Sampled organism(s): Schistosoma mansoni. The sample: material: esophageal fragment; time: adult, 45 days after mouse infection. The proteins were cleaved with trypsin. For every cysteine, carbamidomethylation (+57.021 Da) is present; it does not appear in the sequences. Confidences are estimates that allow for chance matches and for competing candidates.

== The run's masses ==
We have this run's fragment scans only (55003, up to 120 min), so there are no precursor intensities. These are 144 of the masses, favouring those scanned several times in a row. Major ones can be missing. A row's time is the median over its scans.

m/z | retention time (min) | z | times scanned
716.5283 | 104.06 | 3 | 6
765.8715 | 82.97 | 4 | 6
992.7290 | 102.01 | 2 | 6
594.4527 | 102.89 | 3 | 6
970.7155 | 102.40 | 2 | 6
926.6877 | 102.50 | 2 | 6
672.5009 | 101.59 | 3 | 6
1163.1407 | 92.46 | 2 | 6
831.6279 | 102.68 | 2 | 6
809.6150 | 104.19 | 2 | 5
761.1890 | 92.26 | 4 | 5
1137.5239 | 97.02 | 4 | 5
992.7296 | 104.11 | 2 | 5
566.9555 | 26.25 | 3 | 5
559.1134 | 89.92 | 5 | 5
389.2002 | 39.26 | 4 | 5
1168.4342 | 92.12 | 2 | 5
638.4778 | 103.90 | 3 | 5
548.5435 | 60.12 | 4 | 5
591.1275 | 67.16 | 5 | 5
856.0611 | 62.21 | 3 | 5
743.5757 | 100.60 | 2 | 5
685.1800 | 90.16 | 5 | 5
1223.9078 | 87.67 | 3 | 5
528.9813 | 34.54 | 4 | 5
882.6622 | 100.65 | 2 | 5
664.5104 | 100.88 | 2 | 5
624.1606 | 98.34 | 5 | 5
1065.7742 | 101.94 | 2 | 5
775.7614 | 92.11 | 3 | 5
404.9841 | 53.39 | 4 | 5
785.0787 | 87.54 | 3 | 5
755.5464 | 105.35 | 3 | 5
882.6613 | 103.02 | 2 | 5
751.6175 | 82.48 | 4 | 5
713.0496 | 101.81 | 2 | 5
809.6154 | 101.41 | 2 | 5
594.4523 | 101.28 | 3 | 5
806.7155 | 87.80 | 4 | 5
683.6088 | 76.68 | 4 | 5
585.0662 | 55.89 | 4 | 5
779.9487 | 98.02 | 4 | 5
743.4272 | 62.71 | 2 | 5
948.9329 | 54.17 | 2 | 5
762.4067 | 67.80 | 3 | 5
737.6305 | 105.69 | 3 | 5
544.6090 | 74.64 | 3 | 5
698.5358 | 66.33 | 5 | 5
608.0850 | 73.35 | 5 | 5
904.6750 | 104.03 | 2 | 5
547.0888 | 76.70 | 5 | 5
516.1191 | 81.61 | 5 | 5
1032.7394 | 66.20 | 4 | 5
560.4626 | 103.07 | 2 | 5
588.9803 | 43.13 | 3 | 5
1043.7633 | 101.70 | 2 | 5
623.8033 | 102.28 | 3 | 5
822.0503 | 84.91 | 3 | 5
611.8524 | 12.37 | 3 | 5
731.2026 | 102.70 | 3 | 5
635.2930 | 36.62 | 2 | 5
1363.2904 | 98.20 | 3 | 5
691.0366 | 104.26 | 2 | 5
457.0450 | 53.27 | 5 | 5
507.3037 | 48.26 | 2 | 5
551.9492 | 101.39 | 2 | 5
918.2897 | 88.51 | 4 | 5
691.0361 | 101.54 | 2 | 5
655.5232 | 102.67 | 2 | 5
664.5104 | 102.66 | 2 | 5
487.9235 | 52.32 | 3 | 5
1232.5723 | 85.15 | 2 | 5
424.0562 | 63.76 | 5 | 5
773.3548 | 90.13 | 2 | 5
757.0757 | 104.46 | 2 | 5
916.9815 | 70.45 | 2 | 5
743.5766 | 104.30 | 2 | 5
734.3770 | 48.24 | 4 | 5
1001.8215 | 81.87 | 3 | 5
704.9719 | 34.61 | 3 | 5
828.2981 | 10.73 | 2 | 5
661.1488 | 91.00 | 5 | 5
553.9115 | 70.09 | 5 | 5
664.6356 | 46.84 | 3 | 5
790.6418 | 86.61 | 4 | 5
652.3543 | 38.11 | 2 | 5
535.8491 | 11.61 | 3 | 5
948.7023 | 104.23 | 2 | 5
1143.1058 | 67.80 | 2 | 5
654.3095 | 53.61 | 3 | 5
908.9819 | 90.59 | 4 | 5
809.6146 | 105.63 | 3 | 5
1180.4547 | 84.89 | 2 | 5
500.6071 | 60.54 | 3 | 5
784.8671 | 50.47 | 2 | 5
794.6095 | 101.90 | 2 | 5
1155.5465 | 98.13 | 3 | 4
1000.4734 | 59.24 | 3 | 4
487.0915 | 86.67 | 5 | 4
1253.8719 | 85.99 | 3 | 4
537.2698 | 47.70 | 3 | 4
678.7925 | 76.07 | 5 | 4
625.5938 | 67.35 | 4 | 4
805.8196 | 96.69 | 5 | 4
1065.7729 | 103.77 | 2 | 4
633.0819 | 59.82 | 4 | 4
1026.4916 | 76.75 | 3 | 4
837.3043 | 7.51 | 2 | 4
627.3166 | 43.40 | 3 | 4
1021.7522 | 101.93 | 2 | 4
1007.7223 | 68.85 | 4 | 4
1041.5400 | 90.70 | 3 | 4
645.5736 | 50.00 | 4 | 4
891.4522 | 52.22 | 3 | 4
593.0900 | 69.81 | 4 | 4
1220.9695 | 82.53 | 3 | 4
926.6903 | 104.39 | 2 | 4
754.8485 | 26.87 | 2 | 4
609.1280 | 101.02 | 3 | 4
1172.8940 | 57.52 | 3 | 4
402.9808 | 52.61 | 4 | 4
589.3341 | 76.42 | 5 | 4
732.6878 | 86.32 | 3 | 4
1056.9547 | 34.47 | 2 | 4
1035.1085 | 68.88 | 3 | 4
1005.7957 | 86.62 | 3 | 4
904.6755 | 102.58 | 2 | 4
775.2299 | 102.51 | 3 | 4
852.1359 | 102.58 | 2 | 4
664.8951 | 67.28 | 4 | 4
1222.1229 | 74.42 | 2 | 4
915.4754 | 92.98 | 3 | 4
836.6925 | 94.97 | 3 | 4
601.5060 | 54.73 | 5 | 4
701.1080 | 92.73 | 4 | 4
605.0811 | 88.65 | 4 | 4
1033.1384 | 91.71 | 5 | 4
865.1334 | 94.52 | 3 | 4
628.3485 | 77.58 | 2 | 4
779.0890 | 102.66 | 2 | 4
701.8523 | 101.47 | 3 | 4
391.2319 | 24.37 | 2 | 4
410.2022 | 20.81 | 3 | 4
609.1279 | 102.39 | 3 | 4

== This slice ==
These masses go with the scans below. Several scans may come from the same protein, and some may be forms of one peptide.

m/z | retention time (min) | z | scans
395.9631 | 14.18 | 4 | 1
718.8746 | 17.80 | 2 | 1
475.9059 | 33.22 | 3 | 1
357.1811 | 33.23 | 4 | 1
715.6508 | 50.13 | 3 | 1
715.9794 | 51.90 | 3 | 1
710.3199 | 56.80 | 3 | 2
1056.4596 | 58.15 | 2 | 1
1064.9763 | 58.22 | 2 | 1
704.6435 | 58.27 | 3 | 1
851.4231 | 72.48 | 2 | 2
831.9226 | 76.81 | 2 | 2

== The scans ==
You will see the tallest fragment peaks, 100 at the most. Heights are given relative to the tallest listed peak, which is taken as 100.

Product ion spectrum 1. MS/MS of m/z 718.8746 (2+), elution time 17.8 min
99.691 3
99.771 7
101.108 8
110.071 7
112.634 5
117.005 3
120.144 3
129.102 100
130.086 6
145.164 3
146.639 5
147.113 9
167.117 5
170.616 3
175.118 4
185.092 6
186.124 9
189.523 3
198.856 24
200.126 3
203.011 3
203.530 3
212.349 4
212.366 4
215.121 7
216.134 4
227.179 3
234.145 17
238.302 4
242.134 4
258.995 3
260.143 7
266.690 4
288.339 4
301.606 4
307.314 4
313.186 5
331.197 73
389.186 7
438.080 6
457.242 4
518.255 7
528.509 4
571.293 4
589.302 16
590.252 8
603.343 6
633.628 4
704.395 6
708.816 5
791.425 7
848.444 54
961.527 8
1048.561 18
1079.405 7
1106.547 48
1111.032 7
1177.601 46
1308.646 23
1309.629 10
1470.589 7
Best match: KMESLGSTSGKPSK, very high
Source protein: Peptidyl-prolyl cis-trans isomerase (Q26565)
Ion assignments: 147.113 -> y(1), 234.145 -> y(2), 331.197 -> y(3), 603.343 -> y(6), 704.395 -> y(7), 791.425 -> y(8), 848.444 -> y(9), 961.527 -> y(10), 1048.561 -> y(11), 1177.601 -> y(12), 1308.646 -> y(13), 260.143 -> b(2), 389.186 -> b(3), 589.302 -> b(5), 1106.547 -> b(11), 129.102 -> y(1)-H2O, 130.086 -> y(1)-NH3, 216.134 -> y(2)-H2O, 313.186 -> y(3)-H2O, 242.134 -> b(2)-H2O, 571.293 -> b(5)-H2O, 101.108 -> a(1), 185.092 -> PS internal, 186.124 -> GK internal

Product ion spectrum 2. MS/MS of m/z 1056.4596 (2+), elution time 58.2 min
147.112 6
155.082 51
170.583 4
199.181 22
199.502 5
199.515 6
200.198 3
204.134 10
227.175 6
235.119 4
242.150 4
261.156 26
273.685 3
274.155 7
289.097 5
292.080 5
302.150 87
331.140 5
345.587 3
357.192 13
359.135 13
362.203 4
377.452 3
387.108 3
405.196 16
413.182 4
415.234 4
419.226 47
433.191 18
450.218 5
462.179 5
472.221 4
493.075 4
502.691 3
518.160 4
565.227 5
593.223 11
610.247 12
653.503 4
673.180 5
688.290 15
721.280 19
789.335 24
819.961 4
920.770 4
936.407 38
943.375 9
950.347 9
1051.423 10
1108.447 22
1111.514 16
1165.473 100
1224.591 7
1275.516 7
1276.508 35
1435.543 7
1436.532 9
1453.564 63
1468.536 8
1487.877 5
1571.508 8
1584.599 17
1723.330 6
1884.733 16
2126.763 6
Best match: IIPGFMCQGGDFTN(-17.03)GDGTGGK, moderate
Source protein: Peptidyl-prolyl cis-trans isomerase (Q26565), if the peptide is right
Ion assignments: 147.112 -> y(1), 204.134 -> y(2), 261.156 -> y(3), 362.203 -> y(4), 419.226 -> y(5), 688.290 -> y(8), 789.335 -> y(9), 936.407 -> y(10), 1051.423 -> y(11), 1108.447 -> y(12), 1165.473 -> y(13), 1453.564 -> y(15), 1584.599 -> y(16), 943.375 -> y(19)^2+, 227.175 -> b(2), 1275.516 -> y(14)-H2O, 1276.508 -> y(14)-NH3, 1435.543 -> y(15)-H2O, 1436.532 -> y(15)-NH3, 199.181 -> a(2), 155.082 -> PG internal, 289.097 -> CQ internal, 292.080 -> MC internal, 302.150 -> PGF internal, 415.234 -> IPGF internal, 433.191 -> PGFM internal, 593.223 -> PGFMC internal, 721.280 -> PGFMCQ internal

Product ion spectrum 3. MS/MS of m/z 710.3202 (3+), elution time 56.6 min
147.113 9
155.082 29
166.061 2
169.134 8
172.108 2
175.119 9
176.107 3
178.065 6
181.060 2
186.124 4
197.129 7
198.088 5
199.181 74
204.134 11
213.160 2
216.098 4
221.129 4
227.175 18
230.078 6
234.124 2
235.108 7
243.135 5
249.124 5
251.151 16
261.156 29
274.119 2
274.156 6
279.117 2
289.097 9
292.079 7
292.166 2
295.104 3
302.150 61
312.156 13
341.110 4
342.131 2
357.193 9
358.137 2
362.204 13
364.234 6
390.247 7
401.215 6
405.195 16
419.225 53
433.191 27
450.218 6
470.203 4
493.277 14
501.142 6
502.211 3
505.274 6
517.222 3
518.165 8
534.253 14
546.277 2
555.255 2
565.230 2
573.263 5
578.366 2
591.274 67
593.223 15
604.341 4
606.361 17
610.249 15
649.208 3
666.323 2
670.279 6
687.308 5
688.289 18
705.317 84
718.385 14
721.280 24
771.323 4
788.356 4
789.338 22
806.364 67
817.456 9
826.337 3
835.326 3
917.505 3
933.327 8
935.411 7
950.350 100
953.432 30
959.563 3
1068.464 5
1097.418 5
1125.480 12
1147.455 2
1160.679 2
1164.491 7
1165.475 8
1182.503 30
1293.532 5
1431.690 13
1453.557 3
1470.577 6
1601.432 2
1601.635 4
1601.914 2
Best match: IIPGFMCQGGDFTNGDGTGGK, very high
Source protein: Peptidyl-prolyl cis-trans isomerase (Q26565)
Ion assignments: 147.113 -> y(1), 204.134 -> y(2), 261.156 -> y(3), 362.204 -> y(4), 419.225 -> y(5), 534.253 -> y(6), 591.274 -> y(7), 705.317 -> y(8), 806.364 -> y(9), 953.432 -> y(10), 1068.464 -> y(11), 1125.480 -> y(12), 1182.503 -> y(13), 1601.635 -> y(16), 227.175 -> b(2), 186.124 -> y(2)-H2O, 401.215 -> y(5)-H2O, 517.222 -> y(6)-NH3, 573.263 -> y(7)-H2O, 687.308 -> y(8)-H2O, 688.289 -> y(8)-NH3, 788.356 -> y(9)-H2O, 789.338 -> y(9)-NH3, 1164.491 -> y(13)-H2O, 1165.475 -> y(13)-NH3, 1293.532 -> y(14)-NH3, 1453.557 -> y(15)-NH3, 199.181 -> a(2), 155.082 -> PG internal, 198.088 -> TN-H2O internal, 216.098 -> TN internal, 221.129 -> FT-CO internal, 230.078 -> GGD internal, 249.124 -> FT internal, 279.117 -> FM internal, 289.097 -> CQ internal, 292.079 -> MC internal, 302.150 -> PGF internal, 358.137 -> QGGD internal, 433.191 -> PGFM internal, 593.223 -> PGFMC internal, 721.280 -> PGFMCQ internal
Looks chimeric with: LHLEIPVDPVYKPEDLCVNVDSKR (4+), giving 175.119 -> y(1), 251.151 -> b(2), 364.234 -> b(3), 390.247 -> y(3), 493.277 -> b(4), 505.274 -> y(4), 604.341 -> y(5), 606.361 -> b(5), 718.385 -> y(6), 817.456 -> y(7), 917.505 -> b(8), 1431.690 -> y(12)

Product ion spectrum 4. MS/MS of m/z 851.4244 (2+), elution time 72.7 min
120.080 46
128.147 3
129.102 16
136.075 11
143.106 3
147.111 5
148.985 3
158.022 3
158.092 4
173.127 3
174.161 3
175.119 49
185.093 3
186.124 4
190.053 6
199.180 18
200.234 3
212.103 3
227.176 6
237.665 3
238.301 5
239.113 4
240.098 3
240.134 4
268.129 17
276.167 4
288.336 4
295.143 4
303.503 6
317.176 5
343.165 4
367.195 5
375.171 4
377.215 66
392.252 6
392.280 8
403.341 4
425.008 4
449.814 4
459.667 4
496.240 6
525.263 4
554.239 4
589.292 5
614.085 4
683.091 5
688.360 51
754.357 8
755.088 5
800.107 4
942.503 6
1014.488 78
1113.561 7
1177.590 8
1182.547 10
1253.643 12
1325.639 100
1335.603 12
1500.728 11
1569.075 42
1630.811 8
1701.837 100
Best match: IIFELFNDVPDTTR + a sodium ion in place of a proton (+21.982 Da) (site open), high
Source protein: Peptidyl-prolyl cis-trans isomerase (Q26565)
Ion assignments: 175.119 -> y(1), 276.167 -> y(2), 377.215 -> y(3), 589.292 -> y(5), 688.360 -> y(6), 1177.590 -> y(10), 227.176 -> b(2), 1014.488 -> b(8), 1113.561 -> b(9), 1325.639 -> b(11), 158.092 -> y(1)-NH3, 199.180 -> a(2), 1701.837 -> p, 120.080 -> immonium F

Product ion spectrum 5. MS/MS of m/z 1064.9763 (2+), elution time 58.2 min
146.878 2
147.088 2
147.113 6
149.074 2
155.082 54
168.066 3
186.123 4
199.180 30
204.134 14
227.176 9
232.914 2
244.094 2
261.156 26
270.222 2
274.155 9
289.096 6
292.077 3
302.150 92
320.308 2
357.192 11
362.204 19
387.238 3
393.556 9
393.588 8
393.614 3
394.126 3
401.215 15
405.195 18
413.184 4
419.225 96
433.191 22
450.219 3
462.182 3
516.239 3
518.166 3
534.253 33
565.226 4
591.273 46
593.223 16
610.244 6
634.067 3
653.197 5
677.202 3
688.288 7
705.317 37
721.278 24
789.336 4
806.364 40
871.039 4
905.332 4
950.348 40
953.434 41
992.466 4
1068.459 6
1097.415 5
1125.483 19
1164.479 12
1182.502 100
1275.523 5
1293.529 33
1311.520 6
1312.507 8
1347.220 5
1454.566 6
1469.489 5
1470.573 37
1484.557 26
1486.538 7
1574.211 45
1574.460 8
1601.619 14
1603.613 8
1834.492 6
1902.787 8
Same neutral mass as scan 3, in a different charge state, but 2 min later. The peaks in common include scan 3's y(7), y(8), y(9), y(10), y(11), y(12), y(13) and y(16).
Best match: IIPGFMCQGGDFTNGDGTGGK, very high
Source protein: Peptidyl-prolyl cis-trans isomerase (Q26565)
Ion assignments: 147.113 -> y(1), 204.134 -> y(2), 261.156 -> y(3), 362.204 -> y(4), 419.225 -> y(5), 534.253 -> y(6), 591.273 -> y(7), 705.317 -> y(8), 806.364 -> y(9), 953.434 -> y(10), 1068.459 -> y(11), 1125.483 -> y(12), 1182.502 -> y(13), 1601.619 -> y(16), 1902.787 -> y(19), 227.176 -> b(2), 186.123 -> y(2)-H2O, 401.215 -> y(5)-H2O, 516.239 -> y(6)-H2O, 688.288 -> y(8)-NH3, 789.336 -> y(9)-NH3, 1293.529 -> y(14)-NH3, 199.180 -> a(2), 155.082 -> PG internal, 289.096 -> CQ internal, 292.077 -> MC internal, 302.150 -> PGF internal, 433.191 -> PGFM internal, 593.223 -> PGFMC internal, 721.278 -> PGFMCQ internal

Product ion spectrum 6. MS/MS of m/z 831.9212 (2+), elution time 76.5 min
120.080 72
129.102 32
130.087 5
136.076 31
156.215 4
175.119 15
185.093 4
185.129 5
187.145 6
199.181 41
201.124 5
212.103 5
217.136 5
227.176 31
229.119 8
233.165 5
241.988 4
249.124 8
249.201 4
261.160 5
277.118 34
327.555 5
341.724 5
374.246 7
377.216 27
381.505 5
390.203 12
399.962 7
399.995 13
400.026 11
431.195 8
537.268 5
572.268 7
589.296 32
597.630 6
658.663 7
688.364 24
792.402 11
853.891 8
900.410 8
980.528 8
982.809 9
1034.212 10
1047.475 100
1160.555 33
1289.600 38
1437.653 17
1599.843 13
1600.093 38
Against scan 4, this peptide measures about 39.01 Da lighter. Recurring here: scan 4's b(2), y(1), y(3), y(5) and y(6).
Best match: IIFELFN(-17.03)DVPDTTR, moderate
Source protein: Peptidyl-prolyl cis-trans isomerase (Q26565), if the peptide is right
Ion assignments: 175.119 -> y(1), 377.216 -> y(3), 589.296 -> y(5), 688.364 -> y(6), 900.410 -> y(8), 1047.475 -> y(9), 1160.555 -> y(10), 1289.600 -> y(11), 227.176 -> b(2), 374.246 -> b(3), 572.268 -> y(5)-NH3, 199.181 -> a(2), 233.165 -> IF-CO internal, 249.124 -> FE-CO internal, 261.160 -> IF internal, 277.118 -> FE internal, 390.203 -> IFE internal, 537.268 -> FELF internal, 120.080 -> immonium F

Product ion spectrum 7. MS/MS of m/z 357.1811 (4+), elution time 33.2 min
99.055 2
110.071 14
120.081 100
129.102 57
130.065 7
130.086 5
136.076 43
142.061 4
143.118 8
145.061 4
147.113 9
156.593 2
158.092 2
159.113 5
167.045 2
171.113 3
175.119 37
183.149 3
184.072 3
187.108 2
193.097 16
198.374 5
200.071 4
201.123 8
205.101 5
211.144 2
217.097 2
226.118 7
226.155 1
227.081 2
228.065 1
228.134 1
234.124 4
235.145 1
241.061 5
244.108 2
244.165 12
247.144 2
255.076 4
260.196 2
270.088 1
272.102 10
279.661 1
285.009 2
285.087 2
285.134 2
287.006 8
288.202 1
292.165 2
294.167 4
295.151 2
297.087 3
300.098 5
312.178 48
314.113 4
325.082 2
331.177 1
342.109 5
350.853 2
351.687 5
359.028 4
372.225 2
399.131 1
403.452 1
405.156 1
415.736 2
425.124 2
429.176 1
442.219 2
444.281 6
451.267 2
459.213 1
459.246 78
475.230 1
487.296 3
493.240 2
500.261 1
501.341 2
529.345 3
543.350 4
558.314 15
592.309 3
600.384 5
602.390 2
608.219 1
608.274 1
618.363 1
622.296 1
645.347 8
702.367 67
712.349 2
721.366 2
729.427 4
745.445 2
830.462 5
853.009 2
Best match: NNFGYKGSVFHR, very high
Source protein: Peptidyl-prolyl cis-trans isomerase (Q26565)
Ion assignments: 175.119 -> y(1), 312.178 -> y(2), 156.593 -> y(2)^2+, 459.246 -> y(3), 558.314 -> y(4), 279.661 -> y(4)^2+, 645.347 -> y(5), 702.367 -> y(6), 351.687 -> y(6)^2+, 830.462 -> y(7), 415.736 -> y(7)^2+, 350.853 -> y(9)^3+, 158.092 -> y(1)-NH3, 294.167 -> y(2)-H2O, 295.151 -> y(2)-NH3, 442.219 -> y(3)-NH3, 475.230 -> b(9)-H2O^2+, 145.061 -> GS internal, 159.113 -> SV-CO internal, 187.108 -> SV internal, 247.144 -> VF internal, 285.134 -> FH internal, 292.165 -> YK internal, 372.225 -> KGSV internal, 110.071 -> immonium H, 120.081 -> immonium F, 136.076 -> immonium Y

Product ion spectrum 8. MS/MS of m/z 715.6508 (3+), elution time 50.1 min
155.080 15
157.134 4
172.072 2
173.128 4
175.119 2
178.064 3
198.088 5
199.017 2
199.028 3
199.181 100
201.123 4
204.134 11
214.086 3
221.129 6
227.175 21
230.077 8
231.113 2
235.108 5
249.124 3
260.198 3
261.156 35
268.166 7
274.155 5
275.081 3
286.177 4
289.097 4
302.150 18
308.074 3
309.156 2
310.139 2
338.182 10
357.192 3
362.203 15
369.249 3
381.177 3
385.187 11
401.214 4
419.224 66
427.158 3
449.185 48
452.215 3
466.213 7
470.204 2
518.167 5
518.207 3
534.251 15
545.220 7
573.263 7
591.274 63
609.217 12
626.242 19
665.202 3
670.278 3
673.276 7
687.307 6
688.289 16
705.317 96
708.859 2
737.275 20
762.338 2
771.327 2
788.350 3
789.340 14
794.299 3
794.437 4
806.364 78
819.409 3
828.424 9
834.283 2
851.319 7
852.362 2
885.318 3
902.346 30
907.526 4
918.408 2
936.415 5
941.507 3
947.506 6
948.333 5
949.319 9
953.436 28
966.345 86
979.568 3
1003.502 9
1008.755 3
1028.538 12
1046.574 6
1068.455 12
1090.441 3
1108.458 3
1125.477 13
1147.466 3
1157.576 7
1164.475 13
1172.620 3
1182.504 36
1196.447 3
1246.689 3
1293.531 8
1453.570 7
Against scan 3, the neutral mass is about 15.99 Da heavier. Shared peaks include scan 3's y(6), y(7), y(8), y(9), y(10), y(11), y(12) and y(13).
Best match: IIPGFM(+15.99)CQGGDFTNGDGTGGK, very high
Source protein: Peptidyl-prolyl cis-trans isomerase (Q26565)
Ion assignments: 204.134 -> y(2), 261.156 -> y(3), 362.203 -> y(4), 419.224 -> y(5), 534.251 -> y(6), 591.274 -> y(7), 705.317 -> y(8), 806.364 -> y(9), 953.436 -> y(10), 1068.455 -> y(11), 1125.477 -> y(12), 1182.504 -> y(13), 227.175 -> b(2), 401.214 -> y(5)-H2O, 573.263 -> y(7)-H2O, 687.307 -> y(8)-H2O, 688.289 -> y(8)-NH3, 788.350 -> y(9)-H2O, 789.340 -> y(9)-NH3, 1108.458 -> y(12)-NH3, 1293.531 -> y(14)-NH3, 1453.570 -> y(15)-NH3, 199.181 -> a(2), 155.080 -> PG internal, 172.072 -> NG internal, 221.129 -> FT-CO internal, 230.077 -> GGD internal, 231.113 -> FT-H2O internal, 249.124 -> FT internal, 268.166 -> IPG internal, 289.097 -> CQ internal, 302.150 -> PGF internal, 308.074 -> M(+15.99)C internal, 449.185 -> PGFM(+15.99) internal, 609.217 -> PGFM(+15.99)C internal, 737.275 -> PGFM(+15.99)CQ internal
Looks chimeric with: CNESILYVDYR (2+), giving 175.119 -> y(1), 275.081 -> b(2), 338.182 -> y(2), 828.424 -> y(6), 941.507 -> y(7), 1028.538 -> y(8), 1157.576 -> y(9)

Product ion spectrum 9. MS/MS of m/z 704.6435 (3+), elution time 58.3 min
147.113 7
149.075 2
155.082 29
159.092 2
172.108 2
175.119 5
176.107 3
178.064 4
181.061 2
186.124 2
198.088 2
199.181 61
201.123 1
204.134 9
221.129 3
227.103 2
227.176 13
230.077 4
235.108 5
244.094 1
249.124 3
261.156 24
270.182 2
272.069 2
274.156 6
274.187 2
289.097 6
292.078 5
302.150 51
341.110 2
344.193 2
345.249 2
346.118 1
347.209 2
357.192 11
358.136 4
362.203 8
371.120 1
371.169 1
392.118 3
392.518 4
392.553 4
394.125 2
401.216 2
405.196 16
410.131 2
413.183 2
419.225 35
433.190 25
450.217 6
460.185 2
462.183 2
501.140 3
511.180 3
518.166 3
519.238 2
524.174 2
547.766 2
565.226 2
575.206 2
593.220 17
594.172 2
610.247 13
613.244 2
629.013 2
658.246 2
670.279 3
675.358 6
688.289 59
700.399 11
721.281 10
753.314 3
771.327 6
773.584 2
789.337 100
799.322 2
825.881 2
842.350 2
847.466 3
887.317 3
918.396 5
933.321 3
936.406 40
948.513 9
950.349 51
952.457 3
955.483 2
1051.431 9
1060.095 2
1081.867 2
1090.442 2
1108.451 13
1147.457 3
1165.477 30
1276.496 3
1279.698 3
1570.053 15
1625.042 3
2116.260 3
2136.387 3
Compared with scan 5, this peptide measures about 17.03 Da lighter. Recurring here: that scan's b(2), y(1), y(2), y(3), y(4) and y(5). Shifted by that mass: that scan's y(8) to 688.289, y(9) to 789.337, y(10) to 936.406, y(11) to 1051.431, y(12) to 1108.451.
Best match: IIPGFMCQGGDFTN(-17.03)GDGTGGK, moderate
Source protein: Peptidyl-prolyl cis-trans isomerase (Q26565), if the peptide is right
Ion assignments: 147.113 -> y(1), 204.134 -> y(2), 261.156 -> y(3), 362.203 -> y(4), 419.225 -> y(5), 688.289 -> y(8), 789.337 -> y(9), 936.406 -> y(10), 1051.431 -> y(11), 1108.451 -> y(12), 1165.477 -> y(13), 227.176 -> b(2), 186.124 -> y(2)-H2O, 344.193 -> y(4)-H2O, 401.216 -> y(5)-H2O, 670.279 -> y(8)-H2O, 771.327 -> y(9)-H2O, 918.396 -> y(10)-H2O, 1090.442 -> y(12)-H2O, 1147.457 -> y(13)-H2O, 1276.496 -> y(14)-NH3, 199.181 -> a(2), 155.082 -> PG internal, 221.129 -> FT-CO internal, 230.077 -> GGD internal, 249.124 -> FT internal, 289.097 -> CQ internal, 292.078 -> MC internal, 302.150 -> PGF internal, 346.118 -> CQG internal, 358.136 -> QGGD internal, 371.120 -> TN(-17.03)GD internal, 433.190 -> PGFM internal, 593.220 -> PGFMC internal, 721.281 -> PGFMCQ internal

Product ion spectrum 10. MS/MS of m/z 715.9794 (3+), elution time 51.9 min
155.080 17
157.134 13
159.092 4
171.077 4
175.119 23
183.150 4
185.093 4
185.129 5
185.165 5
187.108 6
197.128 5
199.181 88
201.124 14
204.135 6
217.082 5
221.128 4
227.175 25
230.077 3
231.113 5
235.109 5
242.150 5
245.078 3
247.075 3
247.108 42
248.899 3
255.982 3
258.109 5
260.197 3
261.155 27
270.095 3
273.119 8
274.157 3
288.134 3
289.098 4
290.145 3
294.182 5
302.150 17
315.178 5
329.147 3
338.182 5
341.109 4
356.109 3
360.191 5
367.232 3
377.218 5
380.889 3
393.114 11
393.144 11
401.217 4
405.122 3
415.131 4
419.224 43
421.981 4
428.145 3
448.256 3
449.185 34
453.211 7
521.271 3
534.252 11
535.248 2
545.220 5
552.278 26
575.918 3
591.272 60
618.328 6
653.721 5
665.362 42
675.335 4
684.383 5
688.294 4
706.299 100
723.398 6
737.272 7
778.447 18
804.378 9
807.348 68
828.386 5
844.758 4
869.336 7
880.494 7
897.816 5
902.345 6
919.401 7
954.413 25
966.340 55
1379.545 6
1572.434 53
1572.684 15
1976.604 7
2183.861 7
Relative to scan 8, the neutral mass is about 0.99 Da heavier. Shared peaks include scan 8's b(2), y(2), y(3), y(5), y(6) and y(7). Moved by the same mass: scan 8's y(8) to 706.299, y(9) to 807.348, y(10) to 954.413.
Best match: IIP(+15.99)GFMCQGGDFTN(+0.98)GDGTGGK, low; IIPGFM(+15.99)CQGGDFTN(+0.98)GDGTGGK, very low
Source protein: Peptidyl-prolyl cis-trans isomerase (Q26565)
Ion assignments, taking the likeliest candidate: 204.135 -> y(2), 261.155 -> y(3), 419.224 -> y(5), 534.252 -> y(6), 591.272 -> y(7), 706.299 -> y(8), 807.348 -> y(9), 954.413 -> y(10), 227.175 -> b(2), 187.108 -> y(2)-NH3, 401.217 -> y(5)-H2O, 688.294 -> y(8)-H2O, 199.181 -> a(2), 171.077 -> P(+15.99)G internal, 217.082 -> TN(+0.98) internal, 230.077 -> GGD internal, 273.119 -> GTGG internal, 289.098 -> CQ internal, 449.185 -> P(+15.99)GFM internal, 737.272 -> P(+15.99)GFMCQ internal

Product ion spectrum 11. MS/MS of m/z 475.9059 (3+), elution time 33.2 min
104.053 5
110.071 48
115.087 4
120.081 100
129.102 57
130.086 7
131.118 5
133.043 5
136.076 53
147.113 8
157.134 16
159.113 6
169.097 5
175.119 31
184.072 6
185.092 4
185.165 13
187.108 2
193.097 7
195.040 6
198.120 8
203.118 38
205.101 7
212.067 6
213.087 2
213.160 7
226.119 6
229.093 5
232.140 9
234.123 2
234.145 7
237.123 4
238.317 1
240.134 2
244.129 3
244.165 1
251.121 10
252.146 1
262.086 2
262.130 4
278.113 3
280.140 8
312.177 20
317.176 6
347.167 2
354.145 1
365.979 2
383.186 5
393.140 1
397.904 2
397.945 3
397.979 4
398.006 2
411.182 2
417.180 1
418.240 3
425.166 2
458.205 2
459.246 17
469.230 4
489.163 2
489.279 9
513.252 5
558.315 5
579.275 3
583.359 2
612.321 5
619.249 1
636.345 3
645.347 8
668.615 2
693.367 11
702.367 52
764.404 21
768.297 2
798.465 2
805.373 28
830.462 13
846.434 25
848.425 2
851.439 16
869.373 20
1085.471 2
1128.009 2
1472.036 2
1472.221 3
Same neutral mass as scan 7, in a different charge state and at about the same time. The peaks in common include that scan's y(1), y(2), y(3), y(4), y(5), y(6) and y(7).
Best match: NNFGYKGSVFHR, very high
Source protein: Peptidyl-prolyl cis-trans isomerase (Q26565)
Ion assignments: 175.119 -> y(1), 312.177 -> y(2), 459.246 -> y(3), 558.315 -> y(4), 645.347 -> y(5), 702.367 -> y(6), 830.462 -> y(7), 229.093 -> b(2), 212.067 -> b(2)-NH3, 159.113 -> SV-CO internal, 169.097 -> SV-H2O internal, 187.108 -> SV internal, 226.119 -> GSV-H2O internal, 244.129 -> GSV internal, 110.071 -> immonium H, 120.081 -> immonium F, 136.076 -> immonium Y

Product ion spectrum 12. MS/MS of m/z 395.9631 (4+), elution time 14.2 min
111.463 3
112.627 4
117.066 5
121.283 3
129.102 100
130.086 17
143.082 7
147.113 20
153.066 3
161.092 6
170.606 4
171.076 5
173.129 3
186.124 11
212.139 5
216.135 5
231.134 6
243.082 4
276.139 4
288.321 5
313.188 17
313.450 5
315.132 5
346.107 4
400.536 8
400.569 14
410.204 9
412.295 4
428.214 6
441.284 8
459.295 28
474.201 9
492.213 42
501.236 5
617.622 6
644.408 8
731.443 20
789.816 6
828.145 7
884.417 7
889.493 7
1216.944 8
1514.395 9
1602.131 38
Best match: KM(+15.99)ESLGSTSGKPSKK, high
Source protein: Peptidyl-prolyl cis-trans isomerase (Q26565)
Ion assignments: 147.113 -> y(1), 459.295 -> y(4), 644.408 -> y(6), 731.443 -> y(7), 276.139 -> b(2), 492.213 -> b(4), 129.102 -> y(1)-H2O, 130.086 -> y(1)-NH3, 441.284 -> y(4)-H2O, 212.139 -> b(2)-CH4SO, 428.214 -> b(4)-CH4SO, 474.201 -> b(4)-H2O, 313.188 -> KPS internal

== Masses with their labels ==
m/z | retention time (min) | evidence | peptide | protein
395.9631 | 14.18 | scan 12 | KM(+15.99)ESLGSTSGKPSKK | Peptidyl-prolyl cis-trans isomerase (Q26565)
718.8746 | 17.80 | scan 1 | KMESLGSTSGKPSK | Peptidyl-prolyl cis-trans isomerase (Q26565)
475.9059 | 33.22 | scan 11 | NNFGYKGSVFHR | Peptidyl-prolyl cis-trans isomerase (Q26565)
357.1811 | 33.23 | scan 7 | NNFGYKGSVFHR | Peptidyl-prolyl cis-trans isomerase (Q26565)
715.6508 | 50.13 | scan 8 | IIPGFM(+15.99)CQGGDFTNGDGTGGK | Peptidyl-prolyl cis-trans isomerase (Q26565)
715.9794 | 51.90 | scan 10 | IIP(+15.99)GFMCQGGDFTN(+0.98)GDGTGGK (site uncertain) | Peptidyl-prolyl cis-trans isomerase (Q26565)
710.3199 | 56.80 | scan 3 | IIPGFMCQGGDFTNGDGTGGK | Peptidyl-prolyl cis-trans isomerase (Q26565)
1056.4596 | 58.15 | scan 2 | IIPGFMCQGGDFTN(-17.03)GDGTGGK (uncertain) | Peptidyl-prolyl cis-trans isomerase (Q26565), if the peptide is right
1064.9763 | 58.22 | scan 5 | IIPGFMCQGGDFTNGDGTGGK | Peptidyl-prolyl cis-trans isomerase (Q26565)
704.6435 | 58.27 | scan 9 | IIPGFMCQGGDFTN(-17.03)GDGTGGK (uncertain) | Peptidyl-prolyl cis-trans isomerase (Q26565), if the peptide is right
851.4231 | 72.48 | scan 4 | IIFELFNDVPDTTR with a sodium ion in place of a proton (+21.982 Da) (unlocalised) | Peptidyl-prolyl cis-trans isomerase (Q26565)
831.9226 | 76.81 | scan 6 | IIFELFN(-17.03)DVPDTTR (uncertain) | Peptidyl-prolyl cis-trans isomerase (Q26565), if the peptide is right

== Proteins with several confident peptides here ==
- Scans 1, 3, 4, 5, 7, 8, 10, 11 and 12: 5 peptides of Peptidyl-prolyl cis-trans isomerase (Q26565). These scans cover residues 19-32, 42-74 and 138-152 of its 161 residues. Scans 2, 6 and 9 may belong here too.